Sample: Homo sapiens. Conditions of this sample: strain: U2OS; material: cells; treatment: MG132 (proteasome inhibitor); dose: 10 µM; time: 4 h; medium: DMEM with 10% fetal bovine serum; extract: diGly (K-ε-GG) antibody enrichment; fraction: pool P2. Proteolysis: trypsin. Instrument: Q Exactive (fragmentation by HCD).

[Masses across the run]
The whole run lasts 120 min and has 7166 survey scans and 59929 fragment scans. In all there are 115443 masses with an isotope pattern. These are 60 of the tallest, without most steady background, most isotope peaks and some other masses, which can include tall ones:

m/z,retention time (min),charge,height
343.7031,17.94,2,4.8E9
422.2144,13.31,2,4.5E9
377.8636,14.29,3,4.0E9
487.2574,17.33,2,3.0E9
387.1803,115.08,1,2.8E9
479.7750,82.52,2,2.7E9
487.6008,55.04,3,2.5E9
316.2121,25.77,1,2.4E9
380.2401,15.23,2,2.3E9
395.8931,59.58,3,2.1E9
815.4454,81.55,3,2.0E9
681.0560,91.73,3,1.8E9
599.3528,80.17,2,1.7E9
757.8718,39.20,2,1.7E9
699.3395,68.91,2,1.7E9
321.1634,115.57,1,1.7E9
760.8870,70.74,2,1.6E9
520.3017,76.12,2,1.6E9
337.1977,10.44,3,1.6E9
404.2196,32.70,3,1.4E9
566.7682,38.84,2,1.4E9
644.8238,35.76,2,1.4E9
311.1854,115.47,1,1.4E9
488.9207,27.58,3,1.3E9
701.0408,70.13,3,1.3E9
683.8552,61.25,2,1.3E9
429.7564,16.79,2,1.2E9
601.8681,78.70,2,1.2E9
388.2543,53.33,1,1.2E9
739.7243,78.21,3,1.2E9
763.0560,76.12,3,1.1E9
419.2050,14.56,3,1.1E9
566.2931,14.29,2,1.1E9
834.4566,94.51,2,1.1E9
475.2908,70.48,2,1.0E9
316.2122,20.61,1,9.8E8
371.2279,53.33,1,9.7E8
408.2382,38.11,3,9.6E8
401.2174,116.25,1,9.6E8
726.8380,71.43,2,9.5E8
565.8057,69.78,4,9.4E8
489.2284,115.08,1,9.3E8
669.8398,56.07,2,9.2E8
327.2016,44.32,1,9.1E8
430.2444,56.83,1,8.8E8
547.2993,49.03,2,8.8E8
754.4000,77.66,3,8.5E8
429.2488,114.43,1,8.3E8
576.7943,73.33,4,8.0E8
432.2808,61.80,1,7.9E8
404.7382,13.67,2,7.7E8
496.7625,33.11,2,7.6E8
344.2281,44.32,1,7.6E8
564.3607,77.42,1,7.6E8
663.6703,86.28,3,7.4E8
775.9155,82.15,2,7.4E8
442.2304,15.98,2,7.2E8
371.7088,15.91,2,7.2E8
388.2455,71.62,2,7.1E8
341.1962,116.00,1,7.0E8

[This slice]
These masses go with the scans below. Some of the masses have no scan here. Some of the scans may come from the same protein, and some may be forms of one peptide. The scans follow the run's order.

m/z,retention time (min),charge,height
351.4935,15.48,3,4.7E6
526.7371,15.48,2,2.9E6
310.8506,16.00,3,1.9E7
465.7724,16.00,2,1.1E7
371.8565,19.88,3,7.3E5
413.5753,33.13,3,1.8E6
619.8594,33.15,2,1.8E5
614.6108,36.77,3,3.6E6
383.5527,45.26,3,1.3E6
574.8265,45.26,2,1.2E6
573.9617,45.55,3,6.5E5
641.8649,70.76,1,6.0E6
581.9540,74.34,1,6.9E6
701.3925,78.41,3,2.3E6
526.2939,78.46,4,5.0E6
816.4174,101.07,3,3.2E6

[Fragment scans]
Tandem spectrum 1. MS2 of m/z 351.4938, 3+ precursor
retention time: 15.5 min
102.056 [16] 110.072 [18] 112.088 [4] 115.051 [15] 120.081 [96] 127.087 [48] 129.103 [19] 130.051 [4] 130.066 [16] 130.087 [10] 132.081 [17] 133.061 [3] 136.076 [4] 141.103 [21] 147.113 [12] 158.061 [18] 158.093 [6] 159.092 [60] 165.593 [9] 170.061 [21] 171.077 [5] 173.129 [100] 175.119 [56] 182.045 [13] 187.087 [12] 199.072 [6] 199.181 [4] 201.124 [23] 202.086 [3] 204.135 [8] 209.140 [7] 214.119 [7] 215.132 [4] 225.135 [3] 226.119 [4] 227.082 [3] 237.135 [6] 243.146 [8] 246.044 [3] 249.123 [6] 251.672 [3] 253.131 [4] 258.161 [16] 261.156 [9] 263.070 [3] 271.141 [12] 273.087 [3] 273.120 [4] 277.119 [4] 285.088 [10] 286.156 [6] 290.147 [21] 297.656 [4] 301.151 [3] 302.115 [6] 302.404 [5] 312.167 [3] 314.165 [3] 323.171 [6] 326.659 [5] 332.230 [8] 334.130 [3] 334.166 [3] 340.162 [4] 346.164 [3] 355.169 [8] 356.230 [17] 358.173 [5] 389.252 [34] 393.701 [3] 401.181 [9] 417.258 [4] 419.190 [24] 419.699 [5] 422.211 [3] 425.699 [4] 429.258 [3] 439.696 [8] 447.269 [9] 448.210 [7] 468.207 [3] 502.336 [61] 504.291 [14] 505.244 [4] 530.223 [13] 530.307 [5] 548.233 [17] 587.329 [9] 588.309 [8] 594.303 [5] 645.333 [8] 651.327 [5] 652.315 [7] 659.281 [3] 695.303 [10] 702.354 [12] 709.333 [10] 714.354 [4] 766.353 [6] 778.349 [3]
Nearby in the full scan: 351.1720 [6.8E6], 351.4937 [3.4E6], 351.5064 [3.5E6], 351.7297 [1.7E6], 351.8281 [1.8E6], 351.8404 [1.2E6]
Peak labels: 102.056 immonium E, 112.088 immonium R-NH3, 120.081 immonium F, 158.093 y1-NH3, 171.077 b2-NH3²⁺, 175.119 y1, 273.120 y2-NH3, 290.147 y2, 340.162 b2-H2O, 358.173 b2, 401.181 y3-H2O, 419.190 y3, 505.244 b3, 530.223 y4-H2O, 548.233 y4, 695.303 y5
Leading candidate: DK[GG]FEEDR
Conf.: high
Source protein: Acetyl-CoA carboxylase 1 (ACACA, Q13085)

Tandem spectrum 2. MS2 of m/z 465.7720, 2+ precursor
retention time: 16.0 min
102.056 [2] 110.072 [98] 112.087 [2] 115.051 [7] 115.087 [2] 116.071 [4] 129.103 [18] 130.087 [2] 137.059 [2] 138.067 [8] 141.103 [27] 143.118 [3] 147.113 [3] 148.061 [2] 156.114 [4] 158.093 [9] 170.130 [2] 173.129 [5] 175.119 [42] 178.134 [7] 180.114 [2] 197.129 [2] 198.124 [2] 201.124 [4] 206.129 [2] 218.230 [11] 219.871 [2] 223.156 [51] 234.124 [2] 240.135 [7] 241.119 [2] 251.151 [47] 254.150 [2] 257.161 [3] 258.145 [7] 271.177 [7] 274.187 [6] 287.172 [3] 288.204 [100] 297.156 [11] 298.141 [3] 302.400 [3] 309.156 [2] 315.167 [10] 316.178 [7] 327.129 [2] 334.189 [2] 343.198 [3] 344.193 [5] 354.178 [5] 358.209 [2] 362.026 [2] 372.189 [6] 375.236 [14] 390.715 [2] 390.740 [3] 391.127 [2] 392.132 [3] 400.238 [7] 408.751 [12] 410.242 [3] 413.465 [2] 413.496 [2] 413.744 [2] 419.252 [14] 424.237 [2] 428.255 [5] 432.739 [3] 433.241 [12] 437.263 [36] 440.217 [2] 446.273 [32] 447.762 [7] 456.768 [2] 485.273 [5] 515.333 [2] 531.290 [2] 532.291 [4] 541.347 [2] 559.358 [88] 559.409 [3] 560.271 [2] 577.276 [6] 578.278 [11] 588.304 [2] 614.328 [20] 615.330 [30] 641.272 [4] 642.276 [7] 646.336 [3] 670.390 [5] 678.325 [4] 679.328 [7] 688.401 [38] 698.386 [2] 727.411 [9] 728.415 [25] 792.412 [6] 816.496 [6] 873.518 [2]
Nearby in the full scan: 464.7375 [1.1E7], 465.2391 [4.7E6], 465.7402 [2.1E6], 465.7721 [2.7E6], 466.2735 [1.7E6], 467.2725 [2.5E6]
Peak labels: 102.056 immonium E, 112.087 immonium R-NH3, 158.093 y1-NH3, 175.119 y1, 257.161 y2-NH3, 271.177 y5-H2O²⁺, 274.187 y2, 344.193 a2, 354.178 b2-H2O, 358.209 y3-NH3, 372.189 b2, 375.236 y3, 446.273 y4, 456.768 p-H2O²⁺, 485.273 b3, 541.347 y5-H2O, 559.358 y5, 670.390 y6-H2O, 688.401 y6
Leading candidate: K[GG]ELATVR
Conf.: high
Source protein: Large ribosomal subunit protein uL6 (RPL9, P32969)

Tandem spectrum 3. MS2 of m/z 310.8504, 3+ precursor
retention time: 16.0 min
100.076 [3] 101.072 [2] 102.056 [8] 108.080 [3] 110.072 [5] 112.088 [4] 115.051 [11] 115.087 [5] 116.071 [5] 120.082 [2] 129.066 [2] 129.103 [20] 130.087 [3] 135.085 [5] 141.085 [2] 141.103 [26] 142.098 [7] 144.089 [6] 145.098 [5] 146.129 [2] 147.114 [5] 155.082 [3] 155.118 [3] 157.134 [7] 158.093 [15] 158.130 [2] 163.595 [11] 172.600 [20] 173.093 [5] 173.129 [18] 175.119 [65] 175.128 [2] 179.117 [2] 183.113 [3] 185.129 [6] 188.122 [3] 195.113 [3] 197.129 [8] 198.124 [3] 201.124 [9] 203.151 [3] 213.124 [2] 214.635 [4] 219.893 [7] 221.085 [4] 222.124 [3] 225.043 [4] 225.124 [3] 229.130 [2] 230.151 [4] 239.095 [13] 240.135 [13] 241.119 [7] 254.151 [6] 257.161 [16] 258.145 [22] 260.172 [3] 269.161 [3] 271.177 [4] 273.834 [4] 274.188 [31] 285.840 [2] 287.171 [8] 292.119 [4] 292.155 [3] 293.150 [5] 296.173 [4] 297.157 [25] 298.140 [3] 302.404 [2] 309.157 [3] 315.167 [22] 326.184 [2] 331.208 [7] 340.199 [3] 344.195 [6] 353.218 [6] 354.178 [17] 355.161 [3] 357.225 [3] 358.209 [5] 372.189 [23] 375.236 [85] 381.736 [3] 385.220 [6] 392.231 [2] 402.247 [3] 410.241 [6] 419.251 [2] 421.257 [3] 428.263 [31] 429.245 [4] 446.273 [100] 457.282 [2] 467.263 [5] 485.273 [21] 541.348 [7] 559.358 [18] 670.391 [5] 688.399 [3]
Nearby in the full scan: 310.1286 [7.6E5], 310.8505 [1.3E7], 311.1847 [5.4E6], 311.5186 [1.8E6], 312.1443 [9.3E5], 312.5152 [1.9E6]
The same neutral mass as scan 2, at another charge and at about the same time. Recurring here: scan 2's b2, b3, y1, y2, y3, y4, y5 and y6.
Peak labels: 102.056 immonium E, 112.088 immonium R-NH3, 145.098 int(AT-CO), 155.082 int(AT-H2O), 157.134 int(LA-CO), 158.093 y1-NH3, 173.093 int(AT), 173.129 int(TV-CO), 175.119 y1, 179.117 y3-H2O²⁺, 183.113 int(TV-H2O), 185.129 int(LA), 188.122 y3²⁺, 201.124 int(TV), 214.635 y4-H2O²⁺, 257.161 y2-NH3, 271.177 y5-H2O²⁺, 274.188 y2, 344.195 a2, 354.178 b2-H2O, 355.161 b2-NH3, 357.225 y3-H2O, 358.209 y3-NH3, 372.189 b2, 375.236 y3, 428.263 y4-H2O, 429.245 y4-NH3, 446.273 y4, 457.282 a3, 467.263 b3-H2O, 485.273 b3, 541.348 y5-H2O, 559.358 y5, 670.391 y6-H2O, 688.399 y6
Leading candidate: K[GG]ELATVR
Conf.: high
Source protein: Large ribosomal subunit protein uL6 (RPL9, P32969)

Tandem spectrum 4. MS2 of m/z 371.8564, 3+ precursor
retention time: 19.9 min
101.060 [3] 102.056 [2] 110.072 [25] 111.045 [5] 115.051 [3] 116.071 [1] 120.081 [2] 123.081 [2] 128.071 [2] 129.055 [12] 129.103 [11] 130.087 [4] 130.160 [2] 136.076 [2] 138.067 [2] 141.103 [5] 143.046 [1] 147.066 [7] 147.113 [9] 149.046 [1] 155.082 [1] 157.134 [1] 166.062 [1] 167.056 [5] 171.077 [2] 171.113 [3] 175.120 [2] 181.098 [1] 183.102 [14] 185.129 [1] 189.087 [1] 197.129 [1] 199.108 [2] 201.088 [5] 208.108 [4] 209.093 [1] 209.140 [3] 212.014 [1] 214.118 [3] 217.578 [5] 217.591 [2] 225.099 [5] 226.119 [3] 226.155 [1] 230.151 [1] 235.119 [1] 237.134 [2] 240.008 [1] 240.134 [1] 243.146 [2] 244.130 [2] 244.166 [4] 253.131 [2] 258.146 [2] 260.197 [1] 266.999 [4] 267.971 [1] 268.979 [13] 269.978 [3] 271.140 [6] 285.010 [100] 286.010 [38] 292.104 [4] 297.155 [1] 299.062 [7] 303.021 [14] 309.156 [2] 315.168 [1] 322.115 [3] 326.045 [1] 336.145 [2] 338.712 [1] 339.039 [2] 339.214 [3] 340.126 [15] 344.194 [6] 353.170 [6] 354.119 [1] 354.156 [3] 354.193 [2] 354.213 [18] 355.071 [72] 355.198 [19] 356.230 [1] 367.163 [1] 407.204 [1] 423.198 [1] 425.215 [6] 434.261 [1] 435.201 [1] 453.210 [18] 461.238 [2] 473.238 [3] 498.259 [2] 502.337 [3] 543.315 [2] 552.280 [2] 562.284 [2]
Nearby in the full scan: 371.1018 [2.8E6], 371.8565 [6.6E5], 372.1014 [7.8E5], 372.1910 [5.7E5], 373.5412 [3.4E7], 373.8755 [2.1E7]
Peak labels: 102.056 immonium E, 110.072 immonium H, 201.088 y2-H2O, 225.099 b2, 322.115 b3-H2O, 340.126 b3, 425.215 a4, 435.201 b4-H2O, 453.210 b4, 461.238 y3, 552.280 b5, 562.284 y4
Leading candidate: HSDLVTK[GG]EA
Conf.: medium
Source protein: Acetyl-CoA carboxylase 1 (ACACA, Q13085), if the peptide is right

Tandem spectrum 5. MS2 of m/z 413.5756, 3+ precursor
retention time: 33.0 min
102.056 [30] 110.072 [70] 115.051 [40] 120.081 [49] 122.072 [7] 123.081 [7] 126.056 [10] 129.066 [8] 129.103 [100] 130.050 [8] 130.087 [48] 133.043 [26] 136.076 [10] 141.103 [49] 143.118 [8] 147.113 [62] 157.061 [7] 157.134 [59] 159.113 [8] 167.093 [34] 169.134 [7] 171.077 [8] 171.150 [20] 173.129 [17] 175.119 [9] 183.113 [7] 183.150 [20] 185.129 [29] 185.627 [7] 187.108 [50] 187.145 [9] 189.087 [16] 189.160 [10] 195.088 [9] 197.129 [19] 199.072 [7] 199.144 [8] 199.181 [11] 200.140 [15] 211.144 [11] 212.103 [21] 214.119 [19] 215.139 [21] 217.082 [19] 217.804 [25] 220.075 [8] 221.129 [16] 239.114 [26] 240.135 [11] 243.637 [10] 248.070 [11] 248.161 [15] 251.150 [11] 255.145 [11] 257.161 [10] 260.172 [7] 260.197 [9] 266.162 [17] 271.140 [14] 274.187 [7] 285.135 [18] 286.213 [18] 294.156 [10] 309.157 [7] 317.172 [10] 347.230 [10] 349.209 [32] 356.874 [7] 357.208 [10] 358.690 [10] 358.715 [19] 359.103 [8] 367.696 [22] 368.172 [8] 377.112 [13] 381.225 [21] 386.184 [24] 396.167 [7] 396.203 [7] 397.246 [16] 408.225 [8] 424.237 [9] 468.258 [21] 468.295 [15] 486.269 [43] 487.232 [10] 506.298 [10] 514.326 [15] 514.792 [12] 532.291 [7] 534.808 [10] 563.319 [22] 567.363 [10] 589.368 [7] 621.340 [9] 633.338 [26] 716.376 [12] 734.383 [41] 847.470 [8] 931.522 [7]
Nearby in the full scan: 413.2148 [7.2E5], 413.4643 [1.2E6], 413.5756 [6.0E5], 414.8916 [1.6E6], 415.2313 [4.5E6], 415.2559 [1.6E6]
Peak labels: 102.056 immonium E, 129.103 y1-H2O, 130.087 y1-NH3, 147.113 y1, 183.150 a2, 211.144 b2, 260.197 y2, 347.230 y3, 514.792 y8²⁺, 563.319 y9²⁺, 589.368 y4, 931.522 y7
Leading candidate: IPPNVEK[GG]SIK
Conf.: fairly high
Source protein: Acetyl-CoA carboxylase 1 (ACACA, Q13085)

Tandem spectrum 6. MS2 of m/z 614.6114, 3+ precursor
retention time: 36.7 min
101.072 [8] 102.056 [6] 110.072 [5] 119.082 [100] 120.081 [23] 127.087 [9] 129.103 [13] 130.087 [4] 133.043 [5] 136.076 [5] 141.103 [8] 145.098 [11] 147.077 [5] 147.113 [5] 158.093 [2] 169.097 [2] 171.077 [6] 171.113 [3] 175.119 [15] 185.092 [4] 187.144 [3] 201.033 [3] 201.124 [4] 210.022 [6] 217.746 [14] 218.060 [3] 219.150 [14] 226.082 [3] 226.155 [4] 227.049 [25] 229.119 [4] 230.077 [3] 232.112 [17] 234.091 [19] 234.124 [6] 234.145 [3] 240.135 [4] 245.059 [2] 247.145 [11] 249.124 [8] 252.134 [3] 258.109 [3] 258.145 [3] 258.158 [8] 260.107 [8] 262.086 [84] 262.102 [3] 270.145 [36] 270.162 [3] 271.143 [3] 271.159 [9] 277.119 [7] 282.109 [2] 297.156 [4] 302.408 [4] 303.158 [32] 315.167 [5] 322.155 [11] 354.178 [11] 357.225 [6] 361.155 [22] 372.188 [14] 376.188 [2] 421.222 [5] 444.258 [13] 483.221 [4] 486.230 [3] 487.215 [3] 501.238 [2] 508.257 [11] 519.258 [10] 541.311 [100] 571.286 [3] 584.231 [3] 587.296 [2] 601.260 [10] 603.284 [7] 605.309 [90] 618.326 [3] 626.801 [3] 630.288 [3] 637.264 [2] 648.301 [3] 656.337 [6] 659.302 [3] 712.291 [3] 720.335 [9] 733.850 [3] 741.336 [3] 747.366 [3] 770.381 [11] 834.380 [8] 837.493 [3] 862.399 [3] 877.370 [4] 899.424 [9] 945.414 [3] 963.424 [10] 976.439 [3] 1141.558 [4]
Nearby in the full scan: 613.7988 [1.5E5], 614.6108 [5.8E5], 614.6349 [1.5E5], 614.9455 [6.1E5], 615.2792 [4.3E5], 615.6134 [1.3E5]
Peak labels: 102.056 immonium E, 120.081 immonium F, 133.043 immonium C(cam), 158.093 y1-NH3, 175.119 y1, 234.091 a2, 258.158 y2-CH4SO, 262.086 b2, 271.159 y5-CH4SO²⁺, 303.158 y5²⁺, 322.155 y2, 357.225 y3-CH4SO, 361.155 b3, 376.188 int(VFE), 421.222 y3, 444.258 y4-CH4SO, 486.230 int(K[GG]EN), 508.257 y4, 519.258 int(FEK[GG]), 541.311 y5-CH4SO, 571.286 y9-CH4SO²⁺, 587.296 y5-H2O, 601.260 int(K[GG]END), 603.284 y9²⁺, 605.309 y5, 618.326 int(VFEK[GG]), 637.264 b5, 648.301 int(FEK[GG]E), 656.337 y6-CH4SO, 720.335 y6, 741.336 y11²⁺, 770.381 y7-CH4SO, 834.380 y7, 899.424 y8-CH4SO, 945.414 y8-H2O, 963.424 y8, 1141.558 y9-CH4SO
Leading candidate: TC[Carbamidomethyl]VFEK[GG]ENDPSVM[Oxidation]R
Conf.: high
Source protein: Acetyl-CoA carboxylase 1 (ACACA, Q13085)

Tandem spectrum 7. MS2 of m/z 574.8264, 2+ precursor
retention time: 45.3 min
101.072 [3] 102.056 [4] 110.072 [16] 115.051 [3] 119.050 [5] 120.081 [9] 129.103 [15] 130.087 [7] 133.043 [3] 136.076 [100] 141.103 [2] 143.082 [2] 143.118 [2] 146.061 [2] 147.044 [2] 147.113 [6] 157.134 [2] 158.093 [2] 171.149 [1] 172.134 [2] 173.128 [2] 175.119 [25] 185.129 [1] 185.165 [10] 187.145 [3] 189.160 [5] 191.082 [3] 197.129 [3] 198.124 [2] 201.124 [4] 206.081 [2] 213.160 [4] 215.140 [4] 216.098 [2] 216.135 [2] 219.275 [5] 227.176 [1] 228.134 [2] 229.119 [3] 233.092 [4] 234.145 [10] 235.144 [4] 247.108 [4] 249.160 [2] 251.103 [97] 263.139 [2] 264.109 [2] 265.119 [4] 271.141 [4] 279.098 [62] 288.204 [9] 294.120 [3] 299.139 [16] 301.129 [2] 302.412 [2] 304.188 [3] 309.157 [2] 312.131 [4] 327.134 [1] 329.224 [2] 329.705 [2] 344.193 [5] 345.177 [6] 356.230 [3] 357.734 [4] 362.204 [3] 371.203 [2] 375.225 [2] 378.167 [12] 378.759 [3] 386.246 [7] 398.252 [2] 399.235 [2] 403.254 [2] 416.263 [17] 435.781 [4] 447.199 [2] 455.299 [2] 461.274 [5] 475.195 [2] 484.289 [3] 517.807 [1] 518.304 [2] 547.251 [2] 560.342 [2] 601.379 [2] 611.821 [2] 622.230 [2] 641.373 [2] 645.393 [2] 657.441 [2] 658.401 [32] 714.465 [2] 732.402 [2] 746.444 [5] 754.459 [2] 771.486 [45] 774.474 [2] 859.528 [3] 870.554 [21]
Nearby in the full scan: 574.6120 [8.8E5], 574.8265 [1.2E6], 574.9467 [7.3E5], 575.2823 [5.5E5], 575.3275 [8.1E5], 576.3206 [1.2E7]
Peak labels: 101.072 immonium Q, 136.076 immonium Y, 158.093 y1-NH3, 175.119 y1, 185.165 int(VL-CO), 213.160 int(VL), 235.144 int(YV-CO), 251.103 a2, 263.139 int(YV), 279.098 b2, 288.204 y2, 329.705 y4²⁺, 356.230 int(LK[GG]), 371.203 int(K[GG]Q), 378.167 b3, 386.246 y5²⁺, 398.252 y3-H2O, 399.235 y3-NH3, 416.263 y3, 435.781 y6²⁺, 455.299 int(VLK[GG]), 484.289 int(LK[GG]Q), 641.373 y4-NH3, 658.401 y4, 754.459 y5-NH3, 771.486 y5, 870.554 y6
Leading candidate: DYVLK[GG]QIR
Conf.: high
Source protein: Acetyl-CoA carboxylase 1 (ACACA, Q13085)
Probable co-eluting peptide: YYSSHYM[Oxidation]TLVVQSK (3+, m/z 574.61): 147.113 y1, 234.145 y2, 327.134 b2, 362.204 y3, 461.274 y4, 560.342 y5, 774.474 y7

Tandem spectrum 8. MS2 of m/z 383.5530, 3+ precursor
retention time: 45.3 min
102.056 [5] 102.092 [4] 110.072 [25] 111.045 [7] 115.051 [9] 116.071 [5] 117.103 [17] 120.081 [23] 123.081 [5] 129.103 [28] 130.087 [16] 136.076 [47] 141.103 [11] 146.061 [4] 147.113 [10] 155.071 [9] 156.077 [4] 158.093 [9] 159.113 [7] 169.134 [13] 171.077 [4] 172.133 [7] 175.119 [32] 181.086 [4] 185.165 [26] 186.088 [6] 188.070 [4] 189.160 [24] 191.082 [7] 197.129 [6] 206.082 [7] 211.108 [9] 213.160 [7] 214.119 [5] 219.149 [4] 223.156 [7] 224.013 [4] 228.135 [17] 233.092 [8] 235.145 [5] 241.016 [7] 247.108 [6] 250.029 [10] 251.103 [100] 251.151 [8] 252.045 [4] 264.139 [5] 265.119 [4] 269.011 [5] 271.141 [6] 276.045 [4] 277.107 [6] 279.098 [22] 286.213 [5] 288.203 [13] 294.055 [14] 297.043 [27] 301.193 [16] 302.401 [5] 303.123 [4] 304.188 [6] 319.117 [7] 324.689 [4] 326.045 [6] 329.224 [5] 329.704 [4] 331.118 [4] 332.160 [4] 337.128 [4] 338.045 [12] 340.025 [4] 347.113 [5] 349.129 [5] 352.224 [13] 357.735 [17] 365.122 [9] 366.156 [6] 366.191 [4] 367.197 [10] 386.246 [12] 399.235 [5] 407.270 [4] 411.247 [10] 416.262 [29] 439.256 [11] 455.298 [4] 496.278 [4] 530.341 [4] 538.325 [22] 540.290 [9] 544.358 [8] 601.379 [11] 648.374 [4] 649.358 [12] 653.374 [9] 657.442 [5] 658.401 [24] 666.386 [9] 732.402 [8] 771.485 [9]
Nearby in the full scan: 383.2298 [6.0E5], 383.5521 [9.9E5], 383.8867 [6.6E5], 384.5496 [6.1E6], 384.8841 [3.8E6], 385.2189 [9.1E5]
The same neutral mass as scan 7, in a different charge state and at about the same time. Shared peaks include that scan's b2, y1, y2, y3, y4, y4²⁺, y5 and y5²⁺.
Peak labels: 136.076 immonium Y, 158.093 y1-NH3, 175.119 y1, 251.103 a2, 279.098 b2, 288.203 y2, 329.704 y4²⁺, 367.197 b5²⁺, 386.246 y5²⁺, 399.235 y3-NH3, 416.262 y3, 455.298 int(VLK[GG]), 658.401 y4, 771.485 y5
Leading candidate: DYVLK[GG]QIR
Conf.: high
Source protein: Acetyl-CoA carboxylase 1 (ACACA, Q13085)

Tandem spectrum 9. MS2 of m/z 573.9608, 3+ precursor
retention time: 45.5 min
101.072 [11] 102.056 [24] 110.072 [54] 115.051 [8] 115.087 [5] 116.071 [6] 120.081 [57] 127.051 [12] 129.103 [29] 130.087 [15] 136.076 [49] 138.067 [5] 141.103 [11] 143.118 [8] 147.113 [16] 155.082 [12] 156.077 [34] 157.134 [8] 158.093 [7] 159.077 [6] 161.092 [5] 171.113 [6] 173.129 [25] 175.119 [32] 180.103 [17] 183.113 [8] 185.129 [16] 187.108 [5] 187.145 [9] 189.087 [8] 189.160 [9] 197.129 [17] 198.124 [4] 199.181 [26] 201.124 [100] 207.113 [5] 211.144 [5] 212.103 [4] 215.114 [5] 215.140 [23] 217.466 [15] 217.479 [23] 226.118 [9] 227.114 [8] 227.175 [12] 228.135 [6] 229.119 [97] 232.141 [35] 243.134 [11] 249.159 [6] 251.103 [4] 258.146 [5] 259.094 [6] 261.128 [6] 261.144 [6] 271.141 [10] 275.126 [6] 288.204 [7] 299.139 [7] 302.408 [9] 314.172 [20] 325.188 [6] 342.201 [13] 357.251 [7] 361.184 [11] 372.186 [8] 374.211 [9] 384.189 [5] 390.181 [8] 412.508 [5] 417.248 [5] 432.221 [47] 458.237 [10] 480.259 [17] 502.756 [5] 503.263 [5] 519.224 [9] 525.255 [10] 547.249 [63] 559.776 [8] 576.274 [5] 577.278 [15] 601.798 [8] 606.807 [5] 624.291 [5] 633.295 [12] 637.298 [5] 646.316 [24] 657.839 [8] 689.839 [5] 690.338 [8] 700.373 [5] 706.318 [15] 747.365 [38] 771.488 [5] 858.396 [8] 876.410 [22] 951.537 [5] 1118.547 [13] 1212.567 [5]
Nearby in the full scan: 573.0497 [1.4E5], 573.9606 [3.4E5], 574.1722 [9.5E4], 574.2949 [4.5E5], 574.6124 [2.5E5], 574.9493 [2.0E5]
Peak labels: 102.056 immonium E, 158.093 y1-NH3, 175.119 y1, 201.124 a2, 215.114 y2-NH3, 229.119 b2, 232.141 y2, 342.201 b3, 361.184 y3, 374.211 int(IIM[Oxidation]), 432.221 y4, 503.263 int(IM[Oxidation]K[GG]), 519.224 int(M[Oxidation]K[GG]E), 547.249 y5, 559.776 y9²⁺, 624.291 y10-H2O²⁺, 633.295 y10²⁺, 646.316 y6, 657.839 y11-CH4SO²⁺, 689.839 y11²⁺, 690.338 y11²⁺ iso1, 747.365 y7, 858.396 y8-H2O, 876.410 y8, 1118.547 y9
Leading candidate: VEIIM[Oxidation]K[GG]ETVDAEGR
Conf.: high
Source protein: GDH/6PGL endoplasmic bifunctional protein (H6PD, O95479)

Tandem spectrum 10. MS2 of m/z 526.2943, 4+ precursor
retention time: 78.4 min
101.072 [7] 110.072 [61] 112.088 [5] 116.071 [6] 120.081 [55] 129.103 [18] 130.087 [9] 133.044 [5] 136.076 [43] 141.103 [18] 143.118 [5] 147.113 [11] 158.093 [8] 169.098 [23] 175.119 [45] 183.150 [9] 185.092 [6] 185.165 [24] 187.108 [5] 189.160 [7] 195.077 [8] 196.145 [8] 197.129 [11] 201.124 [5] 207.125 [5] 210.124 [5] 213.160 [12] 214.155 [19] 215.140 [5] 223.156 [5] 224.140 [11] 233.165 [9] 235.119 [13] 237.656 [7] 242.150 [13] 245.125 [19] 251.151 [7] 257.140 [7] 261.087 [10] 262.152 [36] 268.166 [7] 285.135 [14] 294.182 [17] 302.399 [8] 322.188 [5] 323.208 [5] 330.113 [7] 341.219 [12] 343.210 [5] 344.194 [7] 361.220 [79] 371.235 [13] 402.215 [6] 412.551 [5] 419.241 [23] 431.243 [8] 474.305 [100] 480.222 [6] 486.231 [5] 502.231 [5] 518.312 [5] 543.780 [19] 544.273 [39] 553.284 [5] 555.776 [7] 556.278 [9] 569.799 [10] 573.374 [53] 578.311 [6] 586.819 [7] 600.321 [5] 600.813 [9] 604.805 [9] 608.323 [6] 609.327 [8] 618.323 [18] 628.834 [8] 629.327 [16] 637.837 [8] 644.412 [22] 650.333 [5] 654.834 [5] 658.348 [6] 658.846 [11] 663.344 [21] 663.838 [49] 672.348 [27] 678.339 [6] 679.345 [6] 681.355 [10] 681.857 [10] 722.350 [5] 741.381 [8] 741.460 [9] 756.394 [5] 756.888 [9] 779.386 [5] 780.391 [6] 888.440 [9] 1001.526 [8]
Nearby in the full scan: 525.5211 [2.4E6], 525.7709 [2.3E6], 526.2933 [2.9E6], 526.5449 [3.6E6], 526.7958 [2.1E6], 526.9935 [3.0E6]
Peak labels: 101.072 a1, 110.072 immonium H, 112.088 immonium R-NH3, 120.081 immonium F, 141.103 int(PA-CO), 158.093 y1-NH3, 169.098 int(PA), 175.119 y1, 185.092 int(SP), 185.165 int(LV-CO), 187.108 int(VS), 213.160 int(LV), 214.155 a2, 223.156 int(HI-CO), 224.140 b2-H2O, 237.656 y4²⁺, 242.150 b2, 245.125 y2-NH3, 251.151 int(HI), 257.140 int(FH-CO), 262.152 y2, 268.166 int(PAV), 285.135 int(FH), 323.208 b3-H2O, 341.219 b3, 343.210 y3-H2O, 344.194 y3-NH3, 361.220 y3, 371.235 y7²⁺, 474.305 y4, 543.780 b10-H2O²⁺, 544.273 b10-NH3²⁺, 573.374 y5, 600.321 b11-H2O²⁺, 600.813 b11-NH3²⁺, 608.323 b5-NH3, 609.327 b11²⁺, 628.834 b12-H2O²⁺, 629.327 b12-NH3²⁺, 637.837 b12²⁺, 644.412 y6, 672.348 b13-H2O²⁺, 681.355 b13²⁺, 681.857 b13²⁺ iso1, 741.460 y7, 756.394 b15-H2O²⁺, 756.888 b15-NH3²⁺
Leading candidate: QLVFHIGHGDLGSPAVLVSR
Conf.: high
Source protein: GDH/6PGL endoplasmic bifunctional protein (H6PD, O95479)
Probable co-eluting peptide: LFM[Oxidation]HHVSLEPITC[Carbamidomethyl]VPFR (4+, m/z 525.52): 322.188 y2, 419.241 y3, 518.312 y4, 678.339 y5, 779.386 y6

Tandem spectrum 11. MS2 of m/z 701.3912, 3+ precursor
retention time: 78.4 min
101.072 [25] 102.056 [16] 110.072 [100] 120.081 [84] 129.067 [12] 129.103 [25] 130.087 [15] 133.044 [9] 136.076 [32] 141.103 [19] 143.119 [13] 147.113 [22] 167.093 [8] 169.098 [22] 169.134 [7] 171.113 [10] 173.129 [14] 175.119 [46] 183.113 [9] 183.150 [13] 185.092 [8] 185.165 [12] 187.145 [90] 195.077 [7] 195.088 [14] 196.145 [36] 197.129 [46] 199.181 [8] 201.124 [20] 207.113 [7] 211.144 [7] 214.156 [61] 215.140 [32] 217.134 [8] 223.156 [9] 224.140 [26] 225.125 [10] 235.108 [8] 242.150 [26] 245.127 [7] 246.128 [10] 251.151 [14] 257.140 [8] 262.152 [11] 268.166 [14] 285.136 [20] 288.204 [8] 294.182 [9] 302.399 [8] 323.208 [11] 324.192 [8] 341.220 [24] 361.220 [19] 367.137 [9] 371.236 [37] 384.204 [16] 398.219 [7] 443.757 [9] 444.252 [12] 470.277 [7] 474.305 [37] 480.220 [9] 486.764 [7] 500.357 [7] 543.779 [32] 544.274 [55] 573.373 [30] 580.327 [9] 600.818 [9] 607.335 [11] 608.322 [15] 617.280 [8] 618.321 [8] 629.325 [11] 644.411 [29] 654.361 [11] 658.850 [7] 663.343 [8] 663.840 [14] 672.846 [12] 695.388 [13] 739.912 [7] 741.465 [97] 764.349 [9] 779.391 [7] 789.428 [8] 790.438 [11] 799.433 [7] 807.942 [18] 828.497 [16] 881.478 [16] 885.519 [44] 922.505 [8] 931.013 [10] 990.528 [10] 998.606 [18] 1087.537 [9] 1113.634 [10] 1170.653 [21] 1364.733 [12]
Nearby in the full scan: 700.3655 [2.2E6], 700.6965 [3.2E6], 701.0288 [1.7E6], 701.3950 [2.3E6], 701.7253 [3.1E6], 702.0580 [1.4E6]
Same neutral mass as scan 10, at another charge and at about the same time. Recurring here: that scan's y1, y2, y3, y4, y5, y6, y7 and y7²⁺.
Peak labels: 101.072 a1, 110.072 immonium H, 120.081 immonium F, 141.103 int(PA-CO), 143.119 int(IG-CO), 167.093 int(GH-CO), 169.098 int(PA), 171.113 int(IG), 175.119 y1, 185.092 int(SP), 195.088 int(GH), 214.156 a2, 223.156 int(HI-CO), 224.140 b2-H2O, 225.125 b2-NH3, 242.150 b2, 245.127 y2-NH3, 251.151 int(HI), 257.140 int(FH-CO), 262.152 y2, 268.166 int(PAV), 285.136 int(FH), 323.208 b3-H2O, 324.192 b3-NH3, 341.220 b3, 361.220 y3, 367.137 int(GHGD), 371.236 y7²⁺, 384.204 int(VFH), 398.219 int(FHI), 470.277 b4-H2O, 474.305 y4, 543.779 b10-H2O²⁺, 544.274 b10-NH3²⁺, 573.373 y5, 600.818 b11-NH3²⁺, 607.335 b5-H2O, 608.322 b5-NH3, 629.325 b12-NH3²⁺, 644.411 y6, 654.361 y13²⁺, 672.846 b13-NH3²⁺, 695.388 p-H2O³⁺, 741.465 y7, 799.433 y16-NH3²⁺, 807.942 y16²⁺, 828.497 y8, 881.478 y17²⁺, 885.519 y9, 922.505 y18-NH3²⁺, 931.013 y18²⁺, 998.606 y10, 1087.537 b10-NH3, 1113.634 y11, 1170.653 y12, 1364.733 y14
Leading candidate: QLVFHIGHGDLGSPAVLVSR
Conf.: high
Source protein: GDH/6PGL endoplasmic bifunctional protein (H6PD, O95479)

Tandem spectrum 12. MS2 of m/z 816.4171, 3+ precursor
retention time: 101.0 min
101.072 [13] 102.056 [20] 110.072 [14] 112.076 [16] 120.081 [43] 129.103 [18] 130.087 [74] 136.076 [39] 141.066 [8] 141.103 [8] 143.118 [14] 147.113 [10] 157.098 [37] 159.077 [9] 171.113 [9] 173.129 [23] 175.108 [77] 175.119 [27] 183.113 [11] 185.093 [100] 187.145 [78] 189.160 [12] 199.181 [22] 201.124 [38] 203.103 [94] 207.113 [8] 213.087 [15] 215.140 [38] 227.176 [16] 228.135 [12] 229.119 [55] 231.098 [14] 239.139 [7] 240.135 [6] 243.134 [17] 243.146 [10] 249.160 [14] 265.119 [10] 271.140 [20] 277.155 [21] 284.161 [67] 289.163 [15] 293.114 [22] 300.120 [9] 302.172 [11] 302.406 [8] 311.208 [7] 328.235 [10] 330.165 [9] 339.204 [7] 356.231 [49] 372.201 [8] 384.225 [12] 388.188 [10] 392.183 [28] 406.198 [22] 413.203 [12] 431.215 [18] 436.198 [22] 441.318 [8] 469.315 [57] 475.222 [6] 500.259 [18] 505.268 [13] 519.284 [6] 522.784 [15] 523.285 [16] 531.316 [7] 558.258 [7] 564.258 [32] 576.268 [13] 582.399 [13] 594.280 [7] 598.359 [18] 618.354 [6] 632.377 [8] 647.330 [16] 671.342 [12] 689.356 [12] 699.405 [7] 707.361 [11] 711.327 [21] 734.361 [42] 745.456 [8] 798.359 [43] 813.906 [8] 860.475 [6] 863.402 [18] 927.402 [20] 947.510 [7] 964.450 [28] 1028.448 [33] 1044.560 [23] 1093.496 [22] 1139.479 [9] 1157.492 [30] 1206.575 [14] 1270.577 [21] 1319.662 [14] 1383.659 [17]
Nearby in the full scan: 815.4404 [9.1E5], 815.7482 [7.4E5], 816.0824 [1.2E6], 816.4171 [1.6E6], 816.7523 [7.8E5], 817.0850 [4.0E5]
Peak labels: 101.072 immonium Q, 102.056 immonium E, 120.081 immonium F, 136.076 immonium Y, 173.129 int(TV-CO), 175.108 a2, 175.119 y1, 183.113 int(TV-H2O), 185.093 b2-H2O, 199.181 int(LI-CO), 201.124 int(TV), 203.103 b2, 213.087 int(ET-H2O), 215.140 int(LE-CO), 227.176 int(LI), 229.119 int(VE), 231.098 int(ET), 243.134 int(LE), 249.160 int(YL-CO), 265.119 int(EY-CO), 277.155 int(YL), 284.161 b3-H2O, 289.163 y2, 293.114 int(EY), 302.172 b3, 328.235 int(IK[GG]-CO), 330.165 int(TVE), 356.231 int(IK[GG]), 372.201 y3-CH4SO, 388.188 int(EYL-H2O), 392.183 int(VEY), 406.198 int(EYL), 413.203 b4-H2O, 431.215 b4, 436.198 y3, 469.315 int(LIK[GG]), 500.259 y4-CH4SO, 505.268 int(VEYL), 519.284 int(EYLI), 523.285 b8-NH3²⁺, 564.258 y4, 576.268 b5-H2O, 582.399 int(LIK[GG]L), 594.280 b5, 598.359 int(K[GG]LLE), 632.377 int(YLIK[GG]), 647.330 y5-CH4SO, 689.356 b6-H2O, 707.361 b6, 711.327 y5, 734.361 y6-CH4SO, 798.359 y6, 863.402 y7-CH4SO, 927.402 y7, 964.450 y8-CH4SO, 1028.448 y8, 1093.496 y9-CH4SO, 1139.479 y9-H2O, 1157.492 y9, 1206.575 y10-CH4SO, 1270.577 y10, 1319.662 y11-CH4SO, 1383.659 y11
Leading candidate: TTVEYLIK[GG]LLETESFQM[Oxidation]NR at M+2
Conf.: high
Source protein: Acetyl-CoA carboxylase 1 (ACACA, Q13085)

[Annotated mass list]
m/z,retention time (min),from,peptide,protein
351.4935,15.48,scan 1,DK[GG]FEEDR,ACACA
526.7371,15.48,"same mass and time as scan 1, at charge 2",DK[GG]FEEDR,ACACA
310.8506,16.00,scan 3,K[GG]ELATVR,RPL9
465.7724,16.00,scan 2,K[GG]ELATVR,RPL9
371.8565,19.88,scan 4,HSDLVTK[GG]EA (uncertain),"ACACA, if the peptide is right"
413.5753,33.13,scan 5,IPPNVEK[GG]SIK,ACACA
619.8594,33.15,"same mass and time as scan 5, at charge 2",IPPNVEK[GG]SIK,ACACA
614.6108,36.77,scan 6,TC[Carbamidomethyl]VFEK[GG]ENDPSVM[Oxidation]R,ACACA
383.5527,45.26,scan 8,DYVLK[GG]QIR,ACACA
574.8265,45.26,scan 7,DYVLK[GG]QIR,ACACA
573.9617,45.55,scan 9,VEIIM[Oxidation]K[GG]ETVDAEGR,H6PD
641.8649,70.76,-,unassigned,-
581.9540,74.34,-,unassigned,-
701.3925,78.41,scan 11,QLVFHIGHGDLGSPAVLVSR,H6PD
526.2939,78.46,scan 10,QLVFHIGHGDLGSPAVLVSR,H6PD
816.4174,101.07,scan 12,TTVEYLIK[GG]LLETESFQM[Oxidation]NR at M+2,ACACA

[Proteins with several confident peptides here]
- Scans 1, 5, 6, 7, 8 and 12: 5 peptides of Acetyl-CoA carboxylase 1 (ACACA, Q13085). These scans cover residues 589-607, 742-755, 910-919, 1362-1368 and 2298-2305 of its 2346 residues. Scan 4 may belong here too.
- Scans 9, 10 and 11: 2 peptides of GDH/6PGL endoplasmic bifunctional protein (H6PD, O95479). These scans cover residues 237-250 and 397-416 of its 791 residues.